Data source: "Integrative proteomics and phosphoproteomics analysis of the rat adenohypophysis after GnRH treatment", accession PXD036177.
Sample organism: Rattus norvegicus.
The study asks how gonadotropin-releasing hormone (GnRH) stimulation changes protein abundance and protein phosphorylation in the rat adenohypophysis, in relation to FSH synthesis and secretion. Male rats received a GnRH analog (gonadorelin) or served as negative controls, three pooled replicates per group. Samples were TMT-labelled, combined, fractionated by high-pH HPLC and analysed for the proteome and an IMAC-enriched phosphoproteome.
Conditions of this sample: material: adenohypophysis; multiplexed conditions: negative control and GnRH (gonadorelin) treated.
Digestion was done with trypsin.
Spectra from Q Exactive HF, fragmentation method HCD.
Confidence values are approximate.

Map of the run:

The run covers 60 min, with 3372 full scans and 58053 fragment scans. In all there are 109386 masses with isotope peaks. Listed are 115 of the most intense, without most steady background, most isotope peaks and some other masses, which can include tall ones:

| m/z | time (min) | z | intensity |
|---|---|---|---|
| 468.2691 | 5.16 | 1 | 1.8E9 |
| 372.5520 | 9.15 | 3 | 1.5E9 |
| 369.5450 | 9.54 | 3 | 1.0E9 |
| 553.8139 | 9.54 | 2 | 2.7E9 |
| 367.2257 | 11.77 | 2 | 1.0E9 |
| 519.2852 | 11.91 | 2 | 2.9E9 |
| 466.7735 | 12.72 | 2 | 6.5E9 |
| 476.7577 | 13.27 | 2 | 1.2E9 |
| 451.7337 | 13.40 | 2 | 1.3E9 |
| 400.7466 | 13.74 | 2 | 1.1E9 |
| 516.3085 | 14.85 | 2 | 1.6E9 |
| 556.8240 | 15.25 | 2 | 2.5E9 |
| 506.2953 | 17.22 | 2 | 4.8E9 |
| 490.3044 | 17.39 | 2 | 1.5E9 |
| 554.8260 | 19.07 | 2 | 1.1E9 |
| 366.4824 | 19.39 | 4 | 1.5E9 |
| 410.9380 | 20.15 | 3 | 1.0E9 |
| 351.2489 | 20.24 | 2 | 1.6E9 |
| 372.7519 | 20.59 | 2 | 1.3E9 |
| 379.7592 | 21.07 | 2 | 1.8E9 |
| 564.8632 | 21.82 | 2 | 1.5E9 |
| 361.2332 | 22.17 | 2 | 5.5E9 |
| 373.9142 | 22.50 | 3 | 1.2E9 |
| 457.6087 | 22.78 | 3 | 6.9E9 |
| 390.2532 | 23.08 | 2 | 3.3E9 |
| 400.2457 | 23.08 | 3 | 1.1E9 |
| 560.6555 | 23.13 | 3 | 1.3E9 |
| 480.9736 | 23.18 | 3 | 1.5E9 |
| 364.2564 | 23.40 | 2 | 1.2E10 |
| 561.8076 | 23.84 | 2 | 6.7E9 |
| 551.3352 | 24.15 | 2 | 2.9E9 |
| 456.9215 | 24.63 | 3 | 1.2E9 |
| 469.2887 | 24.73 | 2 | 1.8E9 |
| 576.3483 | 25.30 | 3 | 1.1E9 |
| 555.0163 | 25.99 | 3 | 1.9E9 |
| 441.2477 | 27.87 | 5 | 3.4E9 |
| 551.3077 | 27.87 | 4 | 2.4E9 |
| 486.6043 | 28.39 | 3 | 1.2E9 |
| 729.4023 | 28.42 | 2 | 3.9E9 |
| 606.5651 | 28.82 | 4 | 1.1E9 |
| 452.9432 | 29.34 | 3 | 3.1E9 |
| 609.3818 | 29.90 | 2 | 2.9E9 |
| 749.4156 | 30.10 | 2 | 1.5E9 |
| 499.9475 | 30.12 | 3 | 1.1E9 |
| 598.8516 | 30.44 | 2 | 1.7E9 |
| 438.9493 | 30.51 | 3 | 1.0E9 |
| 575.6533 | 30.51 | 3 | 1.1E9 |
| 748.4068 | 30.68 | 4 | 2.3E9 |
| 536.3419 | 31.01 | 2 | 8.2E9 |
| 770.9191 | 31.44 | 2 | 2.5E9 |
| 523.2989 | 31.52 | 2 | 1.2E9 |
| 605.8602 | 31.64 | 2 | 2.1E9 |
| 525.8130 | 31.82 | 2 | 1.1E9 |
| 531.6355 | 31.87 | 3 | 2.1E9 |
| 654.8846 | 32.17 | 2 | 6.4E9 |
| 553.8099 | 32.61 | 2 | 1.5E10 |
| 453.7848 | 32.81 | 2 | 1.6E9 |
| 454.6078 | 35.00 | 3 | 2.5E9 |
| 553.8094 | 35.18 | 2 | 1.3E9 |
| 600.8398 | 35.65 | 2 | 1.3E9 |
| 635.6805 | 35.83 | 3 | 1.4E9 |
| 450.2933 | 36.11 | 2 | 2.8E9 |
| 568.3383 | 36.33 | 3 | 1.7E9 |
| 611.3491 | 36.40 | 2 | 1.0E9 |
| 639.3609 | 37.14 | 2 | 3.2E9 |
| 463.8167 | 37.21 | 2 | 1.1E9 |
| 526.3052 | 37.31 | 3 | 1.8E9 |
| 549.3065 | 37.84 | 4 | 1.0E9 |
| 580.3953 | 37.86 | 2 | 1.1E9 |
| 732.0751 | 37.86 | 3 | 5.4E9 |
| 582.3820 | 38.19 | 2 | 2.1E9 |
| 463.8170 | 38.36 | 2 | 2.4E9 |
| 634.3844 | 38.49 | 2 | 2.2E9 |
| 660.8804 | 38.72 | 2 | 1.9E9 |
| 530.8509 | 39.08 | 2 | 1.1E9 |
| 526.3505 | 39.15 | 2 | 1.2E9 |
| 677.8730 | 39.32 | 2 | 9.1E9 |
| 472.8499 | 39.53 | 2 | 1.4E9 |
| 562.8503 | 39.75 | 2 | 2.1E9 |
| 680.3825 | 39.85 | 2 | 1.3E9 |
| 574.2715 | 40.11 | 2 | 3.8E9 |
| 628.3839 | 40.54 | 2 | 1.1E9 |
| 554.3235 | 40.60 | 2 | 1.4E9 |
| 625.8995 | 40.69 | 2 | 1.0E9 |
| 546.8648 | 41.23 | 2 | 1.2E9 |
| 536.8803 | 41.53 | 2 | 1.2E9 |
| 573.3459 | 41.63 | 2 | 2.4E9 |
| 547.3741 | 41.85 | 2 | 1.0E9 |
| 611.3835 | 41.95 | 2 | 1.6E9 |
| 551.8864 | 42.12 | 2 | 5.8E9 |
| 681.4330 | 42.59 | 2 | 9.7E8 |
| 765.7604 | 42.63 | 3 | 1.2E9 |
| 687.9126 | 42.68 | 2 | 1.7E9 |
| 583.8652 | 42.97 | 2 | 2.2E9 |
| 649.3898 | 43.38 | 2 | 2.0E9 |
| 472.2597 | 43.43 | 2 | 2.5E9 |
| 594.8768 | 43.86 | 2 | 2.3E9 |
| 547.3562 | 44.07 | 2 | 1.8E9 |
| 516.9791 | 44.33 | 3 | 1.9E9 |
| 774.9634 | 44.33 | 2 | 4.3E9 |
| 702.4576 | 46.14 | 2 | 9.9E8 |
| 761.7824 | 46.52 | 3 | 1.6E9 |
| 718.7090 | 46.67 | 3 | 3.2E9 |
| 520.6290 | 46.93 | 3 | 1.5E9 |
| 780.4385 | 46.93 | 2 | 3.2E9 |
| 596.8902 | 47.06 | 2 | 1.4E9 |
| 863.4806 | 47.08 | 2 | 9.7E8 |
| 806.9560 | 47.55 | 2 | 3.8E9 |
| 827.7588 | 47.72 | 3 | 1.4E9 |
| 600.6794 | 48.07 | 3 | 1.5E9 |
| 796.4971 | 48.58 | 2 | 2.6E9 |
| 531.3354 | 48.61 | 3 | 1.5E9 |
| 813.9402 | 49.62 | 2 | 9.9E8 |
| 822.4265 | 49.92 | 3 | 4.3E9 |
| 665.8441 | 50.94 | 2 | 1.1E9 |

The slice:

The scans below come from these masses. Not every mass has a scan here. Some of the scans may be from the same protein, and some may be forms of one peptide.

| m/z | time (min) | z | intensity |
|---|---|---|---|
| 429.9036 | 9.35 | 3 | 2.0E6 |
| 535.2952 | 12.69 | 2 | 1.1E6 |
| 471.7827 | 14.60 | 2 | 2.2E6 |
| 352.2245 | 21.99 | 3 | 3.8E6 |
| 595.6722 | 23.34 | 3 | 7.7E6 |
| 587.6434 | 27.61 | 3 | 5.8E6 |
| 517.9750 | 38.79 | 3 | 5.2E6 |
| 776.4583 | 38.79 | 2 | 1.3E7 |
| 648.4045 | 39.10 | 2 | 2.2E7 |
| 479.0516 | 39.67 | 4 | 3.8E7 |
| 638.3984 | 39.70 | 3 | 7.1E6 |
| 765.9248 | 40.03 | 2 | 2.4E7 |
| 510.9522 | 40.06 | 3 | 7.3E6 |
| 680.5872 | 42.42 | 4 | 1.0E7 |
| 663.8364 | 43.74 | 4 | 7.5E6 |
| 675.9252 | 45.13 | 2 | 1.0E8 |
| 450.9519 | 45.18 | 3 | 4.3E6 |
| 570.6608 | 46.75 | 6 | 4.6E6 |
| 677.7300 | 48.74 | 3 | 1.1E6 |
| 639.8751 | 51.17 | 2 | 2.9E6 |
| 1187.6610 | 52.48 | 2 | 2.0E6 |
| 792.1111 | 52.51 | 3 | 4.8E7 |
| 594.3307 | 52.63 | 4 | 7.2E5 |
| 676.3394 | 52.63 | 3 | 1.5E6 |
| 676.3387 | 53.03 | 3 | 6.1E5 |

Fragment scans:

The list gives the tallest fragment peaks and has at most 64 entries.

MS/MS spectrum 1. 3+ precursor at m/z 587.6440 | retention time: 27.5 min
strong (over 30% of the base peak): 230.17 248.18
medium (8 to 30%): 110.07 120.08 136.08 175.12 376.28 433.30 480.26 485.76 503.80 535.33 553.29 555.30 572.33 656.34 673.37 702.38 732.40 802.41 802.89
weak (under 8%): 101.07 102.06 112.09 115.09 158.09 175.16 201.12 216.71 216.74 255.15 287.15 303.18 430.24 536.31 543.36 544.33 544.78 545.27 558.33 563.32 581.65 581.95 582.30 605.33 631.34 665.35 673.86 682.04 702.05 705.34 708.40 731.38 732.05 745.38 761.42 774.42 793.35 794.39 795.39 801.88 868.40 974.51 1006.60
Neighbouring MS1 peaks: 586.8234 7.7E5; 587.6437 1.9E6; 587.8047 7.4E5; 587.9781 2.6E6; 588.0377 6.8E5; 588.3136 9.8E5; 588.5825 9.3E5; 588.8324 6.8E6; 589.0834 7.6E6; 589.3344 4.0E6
Peak assignments: y1 (175.12), y4 (430.24), y6 (656.34), y8(2+) (480.26), y9(2+) (544.78), b3 (544.33), b4 (673.37), b7(2+) (553.29), b11(2+) (745.38), y1-NH3 (158.09), y2-NH3 (255.15), imm E (102.06), imm R-NH3 (112.09), imm F (120.08), cleaved tag (230.17)
Possible identities:
  (+229.16)-NSLEEFRPEASPR (0.99)
Protein: Transmembrane and coiled-coil domain family 3 (Tmcc3, A0ABK0LNJ4)

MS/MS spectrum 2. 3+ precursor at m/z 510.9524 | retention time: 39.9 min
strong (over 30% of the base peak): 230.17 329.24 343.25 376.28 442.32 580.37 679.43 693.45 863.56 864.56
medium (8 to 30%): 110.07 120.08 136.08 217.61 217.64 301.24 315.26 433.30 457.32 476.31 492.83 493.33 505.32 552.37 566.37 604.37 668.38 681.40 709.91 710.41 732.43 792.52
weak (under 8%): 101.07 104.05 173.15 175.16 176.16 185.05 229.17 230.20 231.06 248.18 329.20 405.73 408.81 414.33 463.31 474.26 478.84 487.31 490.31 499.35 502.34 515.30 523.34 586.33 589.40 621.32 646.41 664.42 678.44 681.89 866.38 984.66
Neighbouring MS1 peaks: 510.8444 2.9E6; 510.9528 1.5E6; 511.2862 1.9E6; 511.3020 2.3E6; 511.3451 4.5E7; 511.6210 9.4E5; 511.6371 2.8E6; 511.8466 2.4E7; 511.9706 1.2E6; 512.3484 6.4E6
Peak assignments: y1 (376.28), y2 (505.32), y3 (668.38), b1 (329.24), b2 (476.31), b3 (604.37), b4 (732.43), y2-H2O (487.31), a1 (301.24), imm Q (101.07), imm M (104.05), imm F (120.08), imm Y (136.08), cleaved tag (230.17)
Possible identities:
  (+229.16)-VFQQMYEK(+229.16) (0.99)
Protein: Isoleucine--tRNA ligase, mitochondrial (Iars2, A0A0G2K261)

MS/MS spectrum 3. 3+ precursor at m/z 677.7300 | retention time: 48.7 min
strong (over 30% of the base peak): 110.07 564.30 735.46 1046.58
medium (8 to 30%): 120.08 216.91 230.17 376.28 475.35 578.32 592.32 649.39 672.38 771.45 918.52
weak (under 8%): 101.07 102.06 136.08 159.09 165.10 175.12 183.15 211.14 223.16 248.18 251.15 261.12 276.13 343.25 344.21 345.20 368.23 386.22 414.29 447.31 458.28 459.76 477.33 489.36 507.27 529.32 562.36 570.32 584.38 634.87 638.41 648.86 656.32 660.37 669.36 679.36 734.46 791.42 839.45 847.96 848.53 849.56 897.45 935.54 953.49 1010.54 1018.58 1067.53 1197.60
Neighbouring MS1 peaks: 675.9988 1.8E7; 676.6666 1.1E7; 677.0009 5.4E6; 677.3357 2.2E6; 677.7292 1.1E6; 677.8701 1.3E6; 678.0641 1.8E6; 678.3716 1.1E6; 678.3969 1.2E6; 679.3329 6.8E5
Peak assignments: y1 (376.28), y2 (475.35), y3 (638.41), y4 (735.46), y4(2+) (368.23), b1 (343.25), b2 (414.29), b4 (672.38), b5 (771.45), b6 (918.52), b7 (1046.58), b8(2+) (592.32), b9(2+) (648.86), a7 (1018.58), int IP-CO (183.15), int IP (211.14), int HI-CO (223.16), int HI (251.15), int PY (261.12), int FQ (276.13), imm Q (101.07), imm E (102.06), imm H (110.07), imm F (120.08), imm Y (136.08), cleaved tag (230.17)
Possible identities:
  (+229.16)-LAEEVFQHIPYVK(+229.16) (0.99)
Protein: Isoleucine--tRNA ligase, mitochondrial (Iars2, A0A0G2K261)

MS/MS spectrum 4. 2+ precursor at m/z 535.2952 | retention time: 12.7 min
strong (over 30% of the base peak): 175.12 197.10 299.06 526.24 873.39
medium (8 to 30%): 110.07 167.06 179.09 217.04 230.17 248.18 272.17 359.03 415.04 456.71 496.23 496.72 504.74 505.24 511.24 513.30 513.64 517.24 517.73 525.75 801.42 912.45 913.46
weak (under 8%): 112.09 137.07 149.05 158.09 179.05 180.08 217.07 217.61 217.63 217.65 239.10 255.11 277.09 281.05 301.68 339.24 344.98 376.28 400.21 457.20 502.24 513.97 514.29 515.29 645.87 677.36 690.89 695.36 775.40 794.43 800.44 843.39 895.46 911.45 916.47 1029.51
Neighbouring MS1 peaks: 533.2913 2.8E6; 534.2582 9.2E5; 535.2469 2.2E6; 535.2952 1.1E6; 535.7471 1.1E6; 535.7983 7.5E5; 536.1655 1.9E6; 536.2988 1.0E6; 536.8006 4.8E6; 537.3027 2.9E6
Peak assignments: y1 (175.12), y6 (677.36), b4 (695.36), b5 (794.43), b6 (895.46), y1-NH3 (158.09), imm R-NH3 (112.09), cleaved tag (230.17)
Possible identities:
  (+229.16)-YSQSVTR (0.55)
Protein: Glutamine and serine rich 1 (Qser1, D3ZMD6), if the peptide is right

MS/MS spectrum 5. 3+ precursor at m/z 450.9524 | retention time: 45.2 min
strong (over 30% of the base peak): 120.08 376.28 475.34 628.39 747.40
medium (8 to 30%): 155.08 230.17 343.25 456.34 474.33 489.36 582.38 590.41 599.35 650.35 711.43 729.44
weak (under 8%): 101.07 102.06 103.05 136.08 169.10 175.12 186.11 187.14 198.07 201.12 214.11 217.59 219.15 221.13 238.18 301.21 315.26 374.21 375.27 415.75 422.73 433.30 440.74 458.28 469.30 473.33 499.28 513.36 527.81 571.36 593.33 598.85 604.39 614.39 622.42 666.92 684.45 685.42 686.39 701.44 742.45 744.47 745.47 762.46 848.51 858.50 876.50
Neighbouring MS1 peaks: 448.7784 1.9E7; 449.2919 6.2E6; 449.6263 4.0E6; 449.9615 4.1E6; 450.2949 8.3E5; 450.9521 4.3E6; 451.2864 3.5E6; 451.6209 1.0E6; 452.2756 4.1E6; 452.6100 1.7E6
Peak assignments: y1 (376.28), y2 (475.34), y2(2+) (238.18), y3 (622.42), b1 (343.25), b2 (456.34), b3 (513.36), b4 (628.39), b5 (729.44), b6 (876.50), b5-H2O (711.43), b6-H2O (858.50), a1 (315.26), a5 (701.44), a6 (848.51), imm F (120.08), cleaved tag (230.17)
Possible identities:
  (+229.16)-IIGDTFVK(+229.16) (0.99)
Protein: GMP synthase [glutamine-hydrolyzing] (Gmps, Q4V7C6)

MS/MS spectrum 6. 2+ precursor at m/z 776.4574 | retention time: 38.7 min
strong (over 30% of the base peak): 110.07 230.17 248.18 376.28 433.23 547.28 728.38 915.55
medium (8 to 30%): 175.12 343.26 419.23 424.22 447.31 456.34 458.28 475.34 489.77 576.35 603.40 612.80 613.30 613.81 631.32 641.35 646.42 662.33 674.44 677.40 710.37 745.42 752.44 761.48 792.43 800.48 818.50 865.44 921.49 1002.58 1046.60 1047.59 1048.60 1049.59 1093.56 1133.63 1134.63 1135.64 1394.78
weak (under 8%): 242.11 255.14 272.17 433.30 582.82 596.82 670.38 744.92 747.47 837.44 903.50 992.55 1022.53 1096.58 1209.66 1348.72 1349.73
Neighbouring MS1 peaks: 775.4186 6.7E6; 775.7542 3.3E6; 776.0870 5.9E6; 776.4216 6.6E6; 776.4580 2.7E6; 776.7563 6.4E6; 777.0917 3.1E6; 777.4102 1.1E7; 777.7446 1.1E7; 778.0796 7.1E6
Peak assignments: y1 (175.12), y2 (272.17), y8 (752.44), y11 (1096.58), y12 (1209.66), b1 (343.26), b2 (456.34), b5 (800.48), y2-NH3 (255.14), y12-NH3(2+) (596.82), cleaved tag (230.17)
Possible identities:
  (+229.16)-LLTQDGGPAVVPR (0.90)
Protein: Iron-sulfur cluster assembly factor IBA57, mitochondrial (Iba57, D4ADG2)

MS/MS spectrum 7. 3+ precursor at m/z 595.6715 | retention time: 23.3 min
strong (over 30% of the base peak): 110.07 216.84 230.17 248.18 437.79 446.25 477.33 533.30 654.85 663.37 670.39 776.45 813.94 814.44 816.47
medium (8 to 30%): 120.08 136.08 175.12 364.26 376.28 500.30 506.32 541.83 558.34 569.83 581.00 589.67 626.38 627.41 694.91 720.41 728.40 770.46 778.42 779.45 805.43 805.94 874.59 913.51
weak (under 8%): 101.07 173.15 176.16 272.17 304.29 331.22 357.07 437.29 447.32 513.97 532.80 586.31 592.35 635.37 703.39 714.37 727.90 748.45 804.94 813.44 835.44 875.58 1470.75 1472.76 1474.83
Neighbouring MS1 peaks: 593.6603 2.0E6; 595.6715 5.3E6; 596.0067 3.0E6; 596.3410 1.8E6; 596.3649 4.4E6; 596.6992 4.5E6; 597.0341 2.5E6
Peak assignments: y1 (376.28), y2 (477.33), y3 (592.35), y4 (720.41), y5 (835.44), y7(2+) (670.39), y8(2+) (727.90), b1 (331.22), b2 (446.25), b5(2+) (533.30), b7(2+) (654.85), y4-NH3 (703.39), precursor-H2O(3+) (589.67), imm Q (101.07), imm F (120.08), cleaved tag (230.17), y8(2+) iso1 (728.40)
Possible identities:
  (+229.16)-TDFK(+229.16)DQDTK(+229.16) (0.99)
Protein: E3 ubiquitin-protein ligase listerin (Ltn1, F1M9Q3)

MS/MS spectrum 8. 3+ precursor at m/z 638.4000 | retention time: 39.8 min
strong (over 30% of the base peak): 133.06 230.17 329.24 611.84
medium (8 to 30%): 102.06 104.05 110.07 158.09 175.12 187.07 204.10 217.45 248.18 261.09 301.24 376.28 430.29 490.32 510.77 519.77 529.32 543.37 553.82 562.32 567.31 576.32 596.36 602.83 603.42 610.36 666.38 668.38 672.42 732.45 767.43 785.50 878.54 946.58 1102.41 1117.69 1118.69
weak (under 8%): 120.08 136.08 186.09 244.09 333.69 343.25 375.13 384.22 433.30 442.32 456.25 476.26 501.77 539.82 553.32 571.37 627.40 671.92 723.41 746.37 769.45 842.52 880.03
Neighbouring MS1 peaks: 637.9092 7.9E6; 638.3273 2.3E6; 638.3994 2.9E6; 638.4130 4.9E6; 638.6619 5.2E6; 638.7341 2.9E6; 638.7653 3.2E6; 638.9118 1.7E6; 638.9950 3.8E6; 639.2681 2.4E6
Peak assignments: y1 (376.28), y7(2+) (671.92), b1 (329.24), b2 (442.32), b3 (571.37), b7(2+) (627.40), a1 (301.24), a3 (543.37), imm E (102.06), imm H (110.07), imm F (120.08), cleaved tag (230.17)
Possible identities:
  (+229.16)-VIEPLK(+229.16)DFHK(+229.16) (0.90)
Protein: GMP synthase [glutamine-hydrolyzing] (Gmps, Q4V7C6)

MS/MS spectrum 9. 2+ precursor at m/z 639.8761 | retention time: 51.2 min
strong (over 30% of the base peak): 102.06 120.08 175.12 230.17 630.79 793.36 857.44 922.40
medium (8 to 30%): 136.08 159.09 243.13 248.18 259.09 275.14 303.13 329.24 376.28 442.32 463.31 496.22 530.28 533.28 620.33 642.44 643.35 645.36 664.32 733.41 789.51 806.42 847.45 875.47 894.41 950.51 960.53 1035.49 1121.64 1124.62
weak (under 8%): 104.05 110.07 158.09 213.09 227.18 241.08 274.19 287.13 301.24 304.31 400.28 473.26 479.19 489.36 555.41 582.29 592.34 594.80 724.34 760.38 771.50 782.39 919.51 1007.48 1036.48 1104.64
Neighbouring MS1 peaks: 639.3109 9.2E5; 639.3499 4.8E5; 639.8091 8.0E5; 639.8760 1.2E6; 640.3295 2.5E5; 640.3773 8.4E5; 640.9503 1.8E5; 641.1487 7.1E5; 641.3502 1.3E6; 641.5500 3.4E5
Peak assignments: y1 (175.12), y5 (724.34), y7 (950.51), b1 (329.24), b2 (442.32), b3 (555.41), b4 (642.44), b5 (789.51), b7 (1104.64), y1-NH3 (158.09), y2-NH3 (287.13), b5-H2O (771.50), a1 (301.24), imm E (102.06), imm F (120.08), imm W (159.09), cleaved tag (230.17)
Possible identities:
  (+229.16)-VLLSFWER (0.99)
Protein: E3 ubiquitin-protein ligase listerin (Ltn1, F1M9Q3)
Probable second peptide in the scan: (+229.16)-NEFLNLVPDIEEVR, 3+, precursor 639.35. Ions: y2 (274.19), b2 (473.26), b3 (620.33), y5 (645.36), b4 (733.41), y6 (760.38), b5 (847.45), y7 (857.44), b6 (960.53)

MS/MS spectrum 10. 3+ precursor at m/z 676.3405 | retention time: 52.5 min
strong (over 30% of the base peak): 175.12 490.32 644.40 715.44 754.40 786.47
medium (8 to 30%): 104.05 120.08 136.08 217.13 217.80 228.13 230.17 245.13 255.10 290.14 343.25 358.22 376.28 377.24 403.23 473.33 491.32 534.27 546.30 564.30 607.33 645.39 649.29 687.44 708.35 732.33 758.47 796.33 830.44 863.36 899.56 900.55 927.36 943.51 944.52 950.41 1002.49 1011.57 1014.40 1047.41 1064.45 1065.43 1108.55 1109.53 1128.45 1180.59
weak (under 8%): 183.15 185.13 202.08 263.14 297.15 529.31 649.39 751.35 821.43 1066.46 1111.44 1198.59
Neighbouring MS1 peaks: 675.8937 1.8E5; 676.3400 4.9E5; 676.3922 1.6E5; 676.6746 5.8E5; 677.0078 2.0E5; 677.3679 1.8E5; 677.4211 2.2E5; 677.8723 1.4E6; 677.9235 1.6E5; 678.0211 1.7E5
Peak assignments: y1 (175.12), y2 (290.14), y3 (403.23), y4 (534.27), y5 (649.29), y6 (796.33), y7 (927.36), y8 (1014.40), y9 (1128.45), b1 (377.24), b2 (490.32), b4 (644.40), b5 (715.44), b6 (786.47), b7 (899.56), y6-CH4SO (732.33), y8-CH4SO (950.41), y9-CH4SO (1064.45), y9-NH3 (1111.44), a5 (687.44), a6 (758.47), int AL (185.13), int NS (202.08), int LN (228.13), int PGAA (297.15), imm M (104.05), imm F (120.08), cleaved tag (230.17)
Possible identities:
  (+229.16)-FIPGAALNSMM(+15.99)DMLDR (0.90)
  (+229.16)-FIPGAALNSM(+15.99)MDMLDR (0.05)
Protein: Isoleucine--tRNA ligase, mitochondrial (Iars2, A0A0G2K261)

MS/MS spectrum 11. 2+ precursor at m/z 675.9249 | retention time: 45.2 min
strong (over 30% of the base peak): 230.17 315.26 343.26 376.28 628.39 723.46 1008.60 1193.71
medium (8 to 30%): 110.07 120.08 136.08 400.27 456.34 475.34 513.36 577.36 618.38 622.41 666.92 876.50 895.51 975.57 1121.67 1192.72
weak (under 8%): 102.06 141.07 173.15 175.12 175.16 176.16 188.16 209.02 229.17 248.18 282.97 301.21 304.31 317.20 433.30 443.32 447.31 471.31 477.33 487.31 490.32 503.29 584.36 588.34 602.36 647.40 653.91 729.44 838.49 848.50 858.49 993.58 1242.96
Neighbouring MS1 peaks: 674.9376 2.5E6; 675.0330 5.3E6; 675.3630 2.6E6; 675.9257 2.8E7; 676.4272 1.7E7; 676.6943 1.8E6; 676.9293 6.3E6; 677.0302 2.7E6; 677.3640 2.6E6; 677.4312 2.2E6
The same neutral mass as scan 5, in a different charge state and at about the same time. The peaks in common include that scan's b2, b3, b4, b5, b6, y1, y2 and y3.
Peak assignments: y1 (376.28), y2 (475.34), y3 (622.41), y4 (723.46), y5 (838.49), y6 (895.51), y7 (1008.60), b1 (343.26), b2 (456.34), b3 (513.36), b4 (628.39), b5 (729.44), b6 (876.50), b7 (975.57), b6-H2O (858.49), a1 (315.26), precursor-H2O(2+) (666.92), imm F (120.08), cleaved tag (230.17)
Possible identities:
  (+229.16)-IIGDTFVK(+229.16) (0.99)
Protein: GMP synthase [glutamine-hydrolyzing] (Gmps, Q4V7C6)

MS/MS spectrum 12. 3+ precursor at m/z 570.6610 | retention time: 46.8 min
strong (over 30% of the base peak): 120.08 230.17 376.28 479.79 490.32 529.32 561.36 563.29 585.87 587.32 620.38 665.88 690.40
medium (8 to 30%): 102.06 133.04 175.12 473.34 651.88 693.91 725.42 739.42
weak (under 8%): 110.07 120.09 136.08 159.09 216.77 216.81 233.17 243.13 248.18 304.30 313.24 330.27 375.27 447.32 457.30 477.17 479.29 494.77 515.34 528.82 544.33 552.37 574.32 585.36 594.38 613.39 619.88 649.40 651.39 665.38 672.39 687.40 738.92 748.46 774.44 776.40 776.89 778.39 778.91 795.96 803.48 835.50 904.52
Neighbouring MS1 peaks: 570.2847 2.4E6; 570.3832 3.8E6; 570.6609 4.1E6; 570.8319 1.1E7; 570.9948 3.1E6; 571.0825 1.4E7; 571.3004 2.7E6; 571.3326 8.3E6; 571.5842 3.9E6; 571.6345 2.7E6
Peak assignments: y1 (376.28), y4 (748.46), y5 (835.50), b3 (574.32), b4 (687.40), b5 (774.44), imm W (159.09), cleaved tag (230.17)
Possible identities:
  (+229.16)-TGWISTSSVWK(+229.16) (0.60)
Protein: Isoleucine--tRNA ligase, mitochondrial (Iars2, A0A0G2K261), if the peptide is right

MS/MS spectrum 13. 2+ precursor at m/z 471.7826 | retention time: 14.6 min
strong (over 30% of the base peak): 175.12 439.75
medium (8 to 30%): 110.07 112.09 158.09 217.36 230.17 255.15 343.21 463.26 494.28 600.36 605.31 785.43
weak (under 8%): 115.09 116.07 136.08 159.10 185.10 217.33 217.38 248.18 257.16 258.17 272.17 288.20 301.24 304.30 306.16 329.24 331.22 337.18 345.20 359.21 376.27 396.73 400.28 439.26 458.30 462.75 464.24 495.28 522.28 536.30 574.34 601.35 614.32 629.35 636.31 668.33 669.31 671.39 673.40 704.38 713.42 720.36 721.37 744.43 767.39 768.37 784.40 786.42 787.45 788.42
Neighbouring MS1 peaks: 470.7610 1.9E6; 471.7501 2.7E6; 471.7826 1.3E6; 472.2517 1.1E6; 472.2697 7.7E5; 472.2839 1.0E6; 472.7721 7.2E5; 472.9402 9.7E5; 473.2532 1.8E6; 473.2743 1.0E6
Peak assignments: y1 (175.12), y2 (272.17), y3 (343.21), y6 (614.32), b1 (329.24), b2 (400.28), b4 (600.36), b5 (671.39), y1-NH3 (158.09), y2-NH3 (255.15), a1 (301.24), precursor-NH3(2+) (463.26), imm R-NH3 (112.09), cleaved tag (230.17)
Possible identities:
  (+229.16)-VAAEAPR (0.95)
Protein: DENN domain-containing protein 11 (Dennd11, Q0PGW2)

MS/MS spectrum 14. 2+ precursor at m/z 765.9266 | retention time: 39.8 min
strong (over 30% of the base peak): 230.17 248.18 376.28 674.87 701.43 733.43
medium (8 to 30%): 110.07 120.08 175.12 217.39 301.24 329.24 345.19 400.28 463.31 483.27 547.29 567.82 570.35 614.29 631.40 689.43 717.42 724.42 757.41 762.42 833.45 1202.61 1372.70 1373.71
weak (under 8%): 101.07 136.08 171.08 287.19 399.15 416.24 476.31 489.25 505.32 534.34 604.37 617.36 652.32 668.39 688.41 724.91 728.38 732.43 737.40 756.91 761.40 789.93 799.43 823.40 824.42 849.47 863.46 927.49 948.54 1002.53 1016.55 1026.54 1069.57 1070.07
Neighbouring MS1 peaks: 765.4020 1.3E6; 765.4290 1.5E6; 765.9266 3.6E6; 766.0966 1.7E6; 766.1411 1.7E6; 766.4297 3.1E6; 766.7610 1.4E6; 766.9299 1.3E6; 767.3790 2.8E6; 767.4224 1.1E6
Same neutral mass as scan 2, at another charge and at about the same time. Shared peaks include scan 2's b1, b2, b3, b4, y1, y2 and y3.
Peak assignments: y1 (376.28), y2 (505.32), y3 (668.39), y4 (799.43), y5 (927.49), y7 (1202.61), b1 (329.24), b2 (476.31), b3 (604.37), b4 (732.43), b5 (863.46), b6 (1026.54), a1 (301.24), precursor-H2O(2+) (756.91), precursor-NH3(2+) (757.41), imm Q (101.07), imm F (120.08), imm Y (136.08), cleaved tag (230.17)
Possible identities:
  (+229.16)-VFQQMYEK(+229.16) (0.99)
Protein: Isoleucine--tRNA ligase, mitochondrial (Iars2, A0A0G2K261)

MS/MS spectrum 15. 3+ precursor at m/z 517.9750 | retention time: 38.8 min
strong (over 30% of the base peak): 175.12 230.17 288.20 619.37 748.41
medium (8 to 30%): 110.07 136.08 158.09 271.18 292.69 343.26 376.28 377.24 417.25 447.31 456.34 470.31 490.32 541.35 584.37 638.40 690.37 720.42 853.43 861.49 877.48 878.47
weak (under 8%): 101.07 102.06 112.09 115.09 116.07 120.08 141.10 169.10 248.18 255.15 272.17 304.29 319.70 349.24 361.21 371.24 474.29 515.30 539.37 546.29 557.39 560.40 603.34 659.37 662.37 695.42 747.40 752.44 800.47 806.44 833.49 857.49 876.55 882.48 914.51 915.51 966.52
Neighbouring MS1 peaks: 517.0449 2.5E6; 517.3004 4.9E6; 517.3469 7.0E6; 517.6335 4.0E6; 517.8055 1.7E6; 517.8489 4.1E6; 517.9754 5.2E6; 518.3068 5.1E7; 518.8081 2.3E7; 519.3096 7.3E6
Same neutral mass as scan 6, at another charge and at about the same time. Recurring here: scan 6's b1, b2, b5, y1, y2 and y8.
Peak assignments: y1 (175.12), y2 (272.17), y3 (371.24), y4 (470.31), y5 (541.35), y5(2+) (271.18), y6 (638.40), y6(2+) (319.70), y7 (695.42), y8 (752.44), b1 (343.26), b2 (456.34), b3 (557.39), b5 (800.47), b6 (857.49), b7 (914.51), y1-NH3 (158.09), y2-NH3 (255.15), b3-H2O (539.37), imm Q (101.07), imm R-NH3 (112.09), cleaved tag (230.17)
Possible identities:
  (+229.16)-LLTQDGGPAVVPR (0.99)
Protein: Iron-sulfur cluster assembly factor IBA57, mitochondrial (Iba57, D4ADG2)
Probable second peptide in the scan: (+229.16)-MLESYLHAK(+229.16), 3+, precursor 517.30. Ions: y1 (376.28), y2 (447.31), b2 (474.29), y3 (584.37), b3 (603.34), b4 (690.37), b5 (853.43), b6 (966.52)

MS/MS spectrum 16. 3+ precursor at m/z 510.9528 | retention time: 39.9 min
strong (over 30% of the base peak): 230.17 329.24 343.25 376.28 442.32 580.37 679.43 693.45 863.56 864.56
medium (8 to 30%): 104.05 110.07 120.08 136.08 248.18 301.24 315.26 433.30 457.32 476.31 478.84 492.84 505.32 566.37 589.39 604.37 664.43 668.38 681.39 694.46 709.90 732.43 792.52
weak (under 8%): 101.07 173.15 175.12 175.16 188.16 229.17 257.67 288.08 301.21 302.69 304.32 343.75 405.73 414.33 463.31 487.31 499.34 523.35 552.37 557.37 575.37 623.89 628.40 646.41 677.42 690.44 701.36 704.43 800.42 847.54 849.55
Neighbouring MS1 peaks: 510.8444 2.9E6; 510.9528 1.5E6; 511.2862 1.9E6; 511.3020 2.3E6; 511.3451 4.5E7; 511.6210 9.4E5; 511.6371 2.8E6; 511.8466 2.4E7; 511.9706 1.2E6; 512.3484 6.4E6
Same precursor as scan 2 and at about the same time. Recurring here: that scan's b1, b2, b3, b4, y1, y2 and y3.
Peak assignments: y1 (376.28), y2 (505.32), y3 (668.38), b1 (329.24), b2 (476.31), b3 (604.37), b4 (732.43), y2-H2O (487.31), a1 (301.24), a4 (704.43), imm Q (101.07), imm M (104.05), imm F (120.08), imm Y (136.08), cleaved tag (230.17)
Possible identities:
  (+229.16)-VFQQMYEK(+229.16) (0.99)
Protein: Isoleucine--tRNA ligase, mitochondrial (Iars2, A0A0G2K261)

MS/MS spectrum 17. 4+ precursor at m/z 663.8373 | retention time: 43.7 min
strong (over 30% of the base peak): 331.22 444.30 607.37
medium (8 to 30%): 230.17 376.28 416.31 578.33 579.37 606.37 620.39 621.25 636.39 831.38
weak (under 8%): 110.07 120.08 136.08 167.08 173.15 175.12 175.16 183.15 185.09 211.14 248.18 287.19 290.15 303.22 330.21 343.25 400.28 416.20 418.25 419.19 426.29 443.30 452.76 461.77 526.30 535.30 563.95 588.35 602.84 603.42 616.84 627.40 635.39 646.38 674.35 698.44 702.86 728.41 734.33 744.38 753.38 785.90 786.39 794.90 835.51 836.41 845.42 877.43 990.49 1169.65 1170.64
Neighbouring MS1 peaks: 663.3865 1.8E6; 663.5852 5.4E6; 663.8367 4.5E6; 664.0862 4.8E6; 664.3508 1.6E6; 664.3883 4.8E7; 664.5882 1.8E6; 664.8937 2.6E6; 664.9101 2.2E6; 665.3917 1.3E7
Peak assignments: y1 (175.12), y2 (290.15), y3 (419.19), y5 (621.25), y6 (734.33), y7 (831.38), y7(2+) (416.20), b4 (627.40), b5 (698.44), b6 (835.51), b6(2+) (418.25), b7(2+) (461.77), b8(2+) (535.30), b9(2+) (616.84), b10(2+) (674.35), b11(2+) (702.86), b12(2+) (753.38), b7-H2O(2+) (452.76), b8-H2O(2+) (526.30), b12-H2O(2+) (744.38), b13-H2O(2+) (794.90), b14-H2O(2+) (845.42), imm H (110.07), imm F (120.08), imm Y (136.08), cleaved tag (230.17)
Possible identities:
  (+229.16)-VINAAHSFYN(+0.98)GTTTLPISDEDR at M+1 (0.90)
Protein: GMP synthase [glutamine-hydrolyzing] (Gmps, Q4V7C6)

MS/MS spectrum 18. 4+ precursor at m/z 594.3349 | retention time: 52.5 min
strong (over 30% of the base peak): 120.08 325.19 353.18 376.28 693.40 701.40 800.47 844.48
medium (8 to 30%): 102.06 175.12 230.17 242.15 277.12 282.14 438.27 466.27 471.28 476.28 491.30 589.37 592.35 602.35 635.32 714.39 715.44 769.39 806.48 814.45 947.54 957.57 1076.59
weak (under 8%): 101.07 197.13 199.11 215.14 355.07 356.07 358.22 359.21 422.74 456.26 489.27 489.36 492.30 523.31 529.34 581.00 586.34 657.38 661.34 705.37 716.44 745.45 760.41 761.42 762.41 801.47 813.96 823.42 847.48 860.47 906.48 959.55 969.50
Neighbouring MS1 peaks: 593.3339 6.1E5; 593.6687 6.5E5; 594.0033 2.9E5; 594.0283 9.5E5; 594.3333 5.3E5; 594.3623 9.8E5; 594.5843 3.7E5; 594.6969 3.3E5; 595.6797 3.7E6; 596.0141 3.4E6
Peak assignments: y1 (175.12), y4 (476.28), y5 (589.37), y7 (745.45), y9 (947.54), b1 (359.21), b2 (456.26), b5 (769.39), b7 (969.50), imm E (102.06), imm F (120.08), cleaved tag (230.17)
Possible identities:
  (+229.16)-EPPTDVTPTFLTTGVLSTLR (0.90)
Protein: GMP synthase [glutamine-hydrolyzing] (Gmps, Q4V7C6)

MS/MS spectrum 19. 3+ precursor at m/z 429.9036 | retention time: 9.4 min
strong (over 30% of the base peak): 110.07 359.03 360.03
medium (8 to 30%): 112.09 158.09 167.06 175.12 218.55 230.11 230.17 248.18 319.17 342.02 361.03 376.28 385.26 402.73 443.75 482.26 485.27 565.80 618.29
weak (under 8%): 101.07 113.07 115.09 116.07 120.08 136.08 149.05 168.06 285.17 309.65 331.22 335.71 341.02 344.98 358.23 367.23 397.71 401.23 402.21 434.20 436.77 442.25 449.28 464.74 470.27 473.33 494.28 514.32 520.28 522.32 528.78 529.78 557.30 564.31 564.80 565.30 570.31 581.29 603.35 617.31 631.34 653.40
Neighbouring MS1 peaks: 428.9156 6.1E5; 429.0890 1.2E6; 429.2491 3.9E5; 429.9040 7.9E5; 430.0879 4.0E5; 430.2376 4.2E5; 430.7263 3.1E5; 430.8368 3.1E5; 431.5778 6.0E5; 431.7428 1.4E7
Peak assignments: y1 (175.12), y3 (319.17), y4 (434.20), y6 (618.29), y6(2+) (309.65), b2 (401.23), b3 (514.32), b4(2+) (335.71), b7(2+) (485.27), b8(2+) (528.78), b9(2+) (557.30), y1-NH3 (158.09), b4-NH3 (653.40), imm R-NH3 (112.09), cleaved tag (230.17)
Possible identities:
  (+229.16)-GNLRPSN(+0.98)SGR (0.99)
Protein: E3 ubiquitin-protein ligase listerin (Ltn1, F1M9Q3)

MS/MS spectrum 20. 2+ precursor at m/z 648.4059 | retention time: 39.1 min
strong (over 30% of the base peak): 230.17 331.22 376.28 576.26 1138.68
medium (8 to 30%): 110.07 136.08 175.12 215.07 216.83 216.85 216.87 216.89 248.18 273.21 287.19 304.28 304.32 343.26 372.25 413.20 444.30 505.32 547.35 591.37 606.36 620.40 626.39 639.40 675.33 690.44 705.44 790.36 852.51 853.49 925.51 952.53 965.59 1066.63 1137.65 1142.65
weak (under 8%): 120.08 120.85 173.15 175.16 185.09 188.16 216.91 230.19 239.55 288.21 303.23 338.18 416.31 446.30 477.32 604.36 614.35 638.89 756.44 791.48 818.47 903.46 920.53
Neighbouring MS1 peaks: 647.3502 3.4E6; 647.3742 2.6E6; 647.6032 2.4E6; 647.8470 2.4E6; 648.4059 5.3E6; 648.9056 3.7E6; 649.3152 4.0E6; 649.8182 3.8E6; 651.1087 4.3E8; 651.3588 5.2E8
Peak assignments: y1 (376.28), y2 (505.32), y3 (606.36), y4 (705.44), y5 (852.51), y6 (965.59), b1 (331.22), b2 (444.30), b3 (591.37), b4 (690.44), b5 (791.48), b6 (920.53), a1 (303.23), a2 (416.31), precursor-H2O(2+) (639.40), imm F (120.08), cleaved tag (230.17)
Possible identities:
  (+229.16)-TLFVTEK(+229.16) (0.99)
Protein: Sideroflexin-5 (Sfxn5, Q8CFD0)

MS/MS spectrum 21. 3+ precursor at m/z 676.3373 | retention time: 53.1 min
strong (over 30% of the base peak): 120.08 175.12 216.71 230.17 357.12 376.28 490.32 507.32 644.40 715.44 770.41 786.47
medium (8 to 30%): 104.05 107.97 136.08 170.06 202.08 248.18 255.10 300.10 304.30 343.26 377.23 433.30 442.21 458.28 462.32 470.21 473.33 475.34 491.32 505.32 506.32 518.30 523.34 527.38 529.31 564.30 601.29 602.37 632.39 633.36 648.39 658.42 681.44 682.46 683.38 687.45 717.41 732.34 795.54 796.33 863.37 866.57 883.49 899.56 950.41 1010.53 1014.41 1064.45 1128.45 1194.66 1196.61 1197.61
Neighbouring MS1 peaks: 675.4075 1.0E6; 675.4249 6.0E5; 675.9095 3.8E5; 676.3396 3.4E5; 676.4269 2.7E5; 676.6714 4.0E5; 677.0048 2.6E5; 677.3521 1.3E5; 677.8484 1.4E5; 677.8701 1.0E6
Same precursor as scan 10. A modification may sit on another residue here, which would move the fragments between the two sites. Shared peaks include scan 10's b4, b5, b6, b7, y1, y6, y8 and y9.
Peak assignments: y1 (175.12), y6 (796.33), y8 (1014.41), y9 (1128.45), b2 (490.32), b4 (644.40), b5 (715.44), b6 (786.47), b7 (899.56), y5-CH4SO (601.29), y6-CH4SO (732.34), y7-CH4SO (863.37), y8-CH4SO (950.41), y9-CH4SO (1064.45), imm M (104.05), imm F (120.08), cleaved tag (230.17)
Possible identities:
  (+229.16)-FIPGAALNSMMDM(+15.99)LDR (0.55)
  (+229.16)-FIPGAALNSMM(+15.99)DMLDR (0.40)
  (+229.16)-FIPGAALNSM(+15.99)MDMLDR (0.05)
Protein: Isoleucine--tRNA ligase, mitochondrial (Iars2, A0A0G2K261)

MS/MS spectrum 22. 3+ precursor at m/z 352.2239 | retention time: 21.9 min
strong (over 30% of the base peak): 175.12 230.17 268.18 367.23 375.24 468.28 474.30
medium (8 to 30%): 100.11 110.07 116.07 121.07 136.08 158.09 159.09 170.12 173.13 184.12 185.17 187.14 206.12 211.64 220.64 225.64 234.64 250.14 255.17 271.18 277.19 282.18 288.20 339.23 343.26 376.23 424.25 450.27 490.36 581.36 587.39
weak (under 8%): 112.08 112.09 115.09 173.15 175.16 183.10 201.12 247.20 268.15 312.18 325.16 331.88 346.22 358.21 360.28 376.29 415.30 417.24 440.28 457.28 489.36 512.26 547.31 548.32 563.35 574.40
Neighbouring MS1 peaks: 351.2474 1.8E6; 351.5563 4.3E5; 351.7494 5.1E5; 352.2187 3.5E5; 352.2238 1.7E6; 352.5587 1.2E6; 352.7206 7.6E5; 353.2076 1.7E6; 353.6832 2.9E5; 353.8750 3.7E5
Peak assignments: y1 (175.12), y2 (288.20), y3 (375.24), y4 (474.30), y5 (587.39), b1 (367.23), b1(2+) (184.12), b2 (468.28), b2(2+) (234.64), b3 (581.36), y1-NH3 (158.09), y2-NH3 (271.18), y3-NH3 (358.21), y4-NH3 (457.28), b2-H2O (450.27), b2-H2O(2+) (225.64), b3-H2O (563.35), b3-H2O(2+) (282.18), a1 (339.23), a2 (440.28), precursor-H2O(3+) (346.22), int SL-CO (173.13), int SL (201.12), imm H (110.07), imm R-NH3 (112.09), cleaved tag (230.17)
Possible identities:
  (+229.16)-HTLVSLR (0.99)
Protein: Growth hormone 1, isoform CRA_a (Gh1, A6HK27)

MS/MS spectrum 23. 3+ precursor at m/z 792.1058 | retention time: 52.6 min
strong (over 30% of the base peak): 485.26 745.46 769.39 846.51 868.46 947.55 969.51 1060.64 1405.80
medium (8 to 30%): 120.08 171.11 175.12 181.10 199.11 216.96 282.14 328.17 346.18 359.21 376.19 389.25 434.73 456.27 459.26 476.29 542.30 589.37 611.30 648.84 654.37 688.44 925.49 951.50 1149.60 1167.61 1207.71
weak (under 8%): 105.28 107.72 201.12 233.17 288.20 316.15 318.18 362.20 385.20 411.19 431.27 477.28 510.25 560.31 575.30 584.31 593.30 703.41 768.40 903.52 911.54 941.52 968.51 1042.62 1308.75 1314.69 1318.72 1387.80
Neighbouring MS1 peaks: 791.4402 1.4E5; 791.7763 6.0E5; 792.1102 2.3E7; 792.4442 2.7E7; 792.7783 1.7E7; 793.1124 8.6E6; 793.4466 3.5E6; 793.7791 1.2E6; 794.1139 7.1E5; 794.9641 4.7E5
The same neutral mass as scan 18, in a different charge state and at about the same time. The peaks in common include scan 18's b2, b5, b7, y1, y4, y5, y7 and y9.
Peak assignments: y1 (175.12), y2 (288.20), y3 (389.25), y4 (476.29), y5 (589.37), y6 (688.44), y7 (745.46), y8 (846.51), y9 (947.55), y10 (1060.64), y11 (1207.71), y12 (1308.75), y13 (1405.80), y13(2+) (703.41), b1 (359.21), b2 (456.27), b4 (654.37), b5 (769.39), b6 (868.46), b7 (969.51), b9 (1167.61), b10 (1314.69), y4-NH3 (459.26), y10-H2O (1042.62), y13-H2O (1387.80), b7-H2O (951.50), b9-H2O (1149.60), a7 (941.52), int PT-CO (171.11), int PT-H2O (181.10), int PT (199.11), int VT (201.12), int TDV (316.15), int PTF-H2O (328.17), int PTF (346.18), int TFL (362.20), int PPTD (411.19), int PPTDV (510.25), int PTFLT (560.31), int PPTDVT (611.30), imm F (120.08)
Possible identities:
  (+229.16)-EPPTDVTPTFLTTGVLSTLR (0.99)
Protein: GMP synthase [glutamine-hydrolyzing] (Gmps, Q4V7C6)

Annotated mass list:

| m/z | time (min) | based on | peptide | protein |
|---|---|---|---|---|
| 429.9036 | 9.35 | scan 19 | (+229.16)-GNLRPSN(+0.98)SGR | Ltn1 |
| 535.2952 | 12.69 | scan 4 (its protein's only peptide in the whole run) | (+229.16)-YSQSVTR (uncertain) | Qser1, if the peptide is right (rests on one peptide) |
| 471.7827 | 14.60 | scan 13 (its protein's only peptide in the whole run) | (+229.16)-VAAEAPR | Dennd11 (rests on one peptide) |
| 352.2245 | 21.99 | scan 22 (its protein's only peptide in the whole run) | (+229.16)-HTLVSLR | Gh1 (rests on one peptide) |
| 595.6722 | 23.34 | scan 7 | (+229.16)-TDFK(+229.16)DQDTK(+229.16) | Ltn1 |
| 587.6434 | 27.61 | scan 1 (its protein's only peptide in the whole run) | (+229.16)-NSLEEFRPEASPR | Tmcc3 (rests on one peptide) |
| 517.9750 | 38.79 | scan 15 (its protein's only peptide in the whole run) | (+229.16)-LLTQDGGPAVVPR | Iba57 (rests on one peptide) |
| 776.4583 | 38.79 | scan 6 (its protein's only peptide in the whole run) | (+229.16)-LLTQDGGPAVVPR | Iba57 (rests on one peptide) |
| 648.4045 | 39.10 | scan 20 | (+229.16)-TLFVTEK(+229.16) | Sfxn5 |
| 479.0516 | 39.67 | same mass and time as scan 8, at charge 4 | (+229.16)-VIEPLK(+229.16)DFHK(+229.16) | Gmps |
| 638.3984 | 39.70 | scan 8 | (+229.16)-VIEPLK(+229.16)DFHK(+229.16) | Gmps |
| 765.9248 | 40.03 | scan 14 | (+229.16)-VFQQMYEK(+229.16) | Iars2 |
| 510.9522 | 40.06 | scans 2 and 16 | (+229.16)-VFQQMYEK(+229.16) | Iars2 |
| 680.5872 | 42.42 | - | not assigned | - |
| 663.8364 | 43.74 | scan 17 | (+229.16)-VINAAHSFYN(+0.98)GTTTLPISDEDR at M+1 | Gmps |
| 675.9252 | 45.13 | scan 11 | (+229.16)-IIGDTFVK(+229.16) | Gmps |
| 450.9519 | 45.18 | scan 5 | (+229.16)-IIGDTFVK(+229.16) | Gmps |
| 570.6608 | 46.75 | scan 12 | (+229.16)-TGWISTSSVWK(+229.16) (uncertain) | Iars2, if the peptide is right |
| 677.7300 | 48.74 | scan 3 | (+229.16)-LAEEVFQHIPYVK(+229.16) | Iars2 |
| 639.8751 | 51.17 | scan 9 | (+229.16)-VLLSFWER | Ltn1 |
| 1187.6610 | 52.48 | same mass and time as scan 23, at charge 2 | (+229.16)-EPPTDVTPTFLTTGVLSTLR | Gmps |
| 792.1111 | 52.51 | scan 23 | (+229.16)-EPPTDVTPTFLTTGVLSTLR | Gmps |
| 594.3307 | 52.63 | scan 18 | (+229.16)-EPPTDVTPTFLTTGVLSTLR | Gmps |
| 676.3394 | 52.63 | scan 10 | (+229.16)-FIPGAALNSMM(+15.99)DMLDR (site uncertain) | Iars2 |
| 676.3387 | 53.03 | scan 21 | (+229.16)-FIPGAALNSMMDM(+15.99)LDR (site uncertain) | Iars2 |

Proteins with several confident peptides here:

- Scans 2, 3, 10, 14, 16 and 21: 3 peptides of Isoleucine--tRNA ligase, mitochondrial (Iars2, A0A0G2K261). These scans cover residues 226-233, 501-516 and 841-853 of its 986 residues. Scan 12 may belong here too.
- Scans 5, 8, 11, 17, 18 and 23: 4 peptides of GMP synthase [glutamine-hydrolyzing] (Gmps, Q4V7C6). These scans cover residues 296-317, 339-346, 407-416 and 570-589 of its 693 residues.
- Scans 7, 9 and 19: 3 peptides of E3 ubiquitin-protein ligase listerin (Ltn1, F1M9Q3). These scans cover residues 42-51, 517-524 and 1016-1024 of its 1798 residues.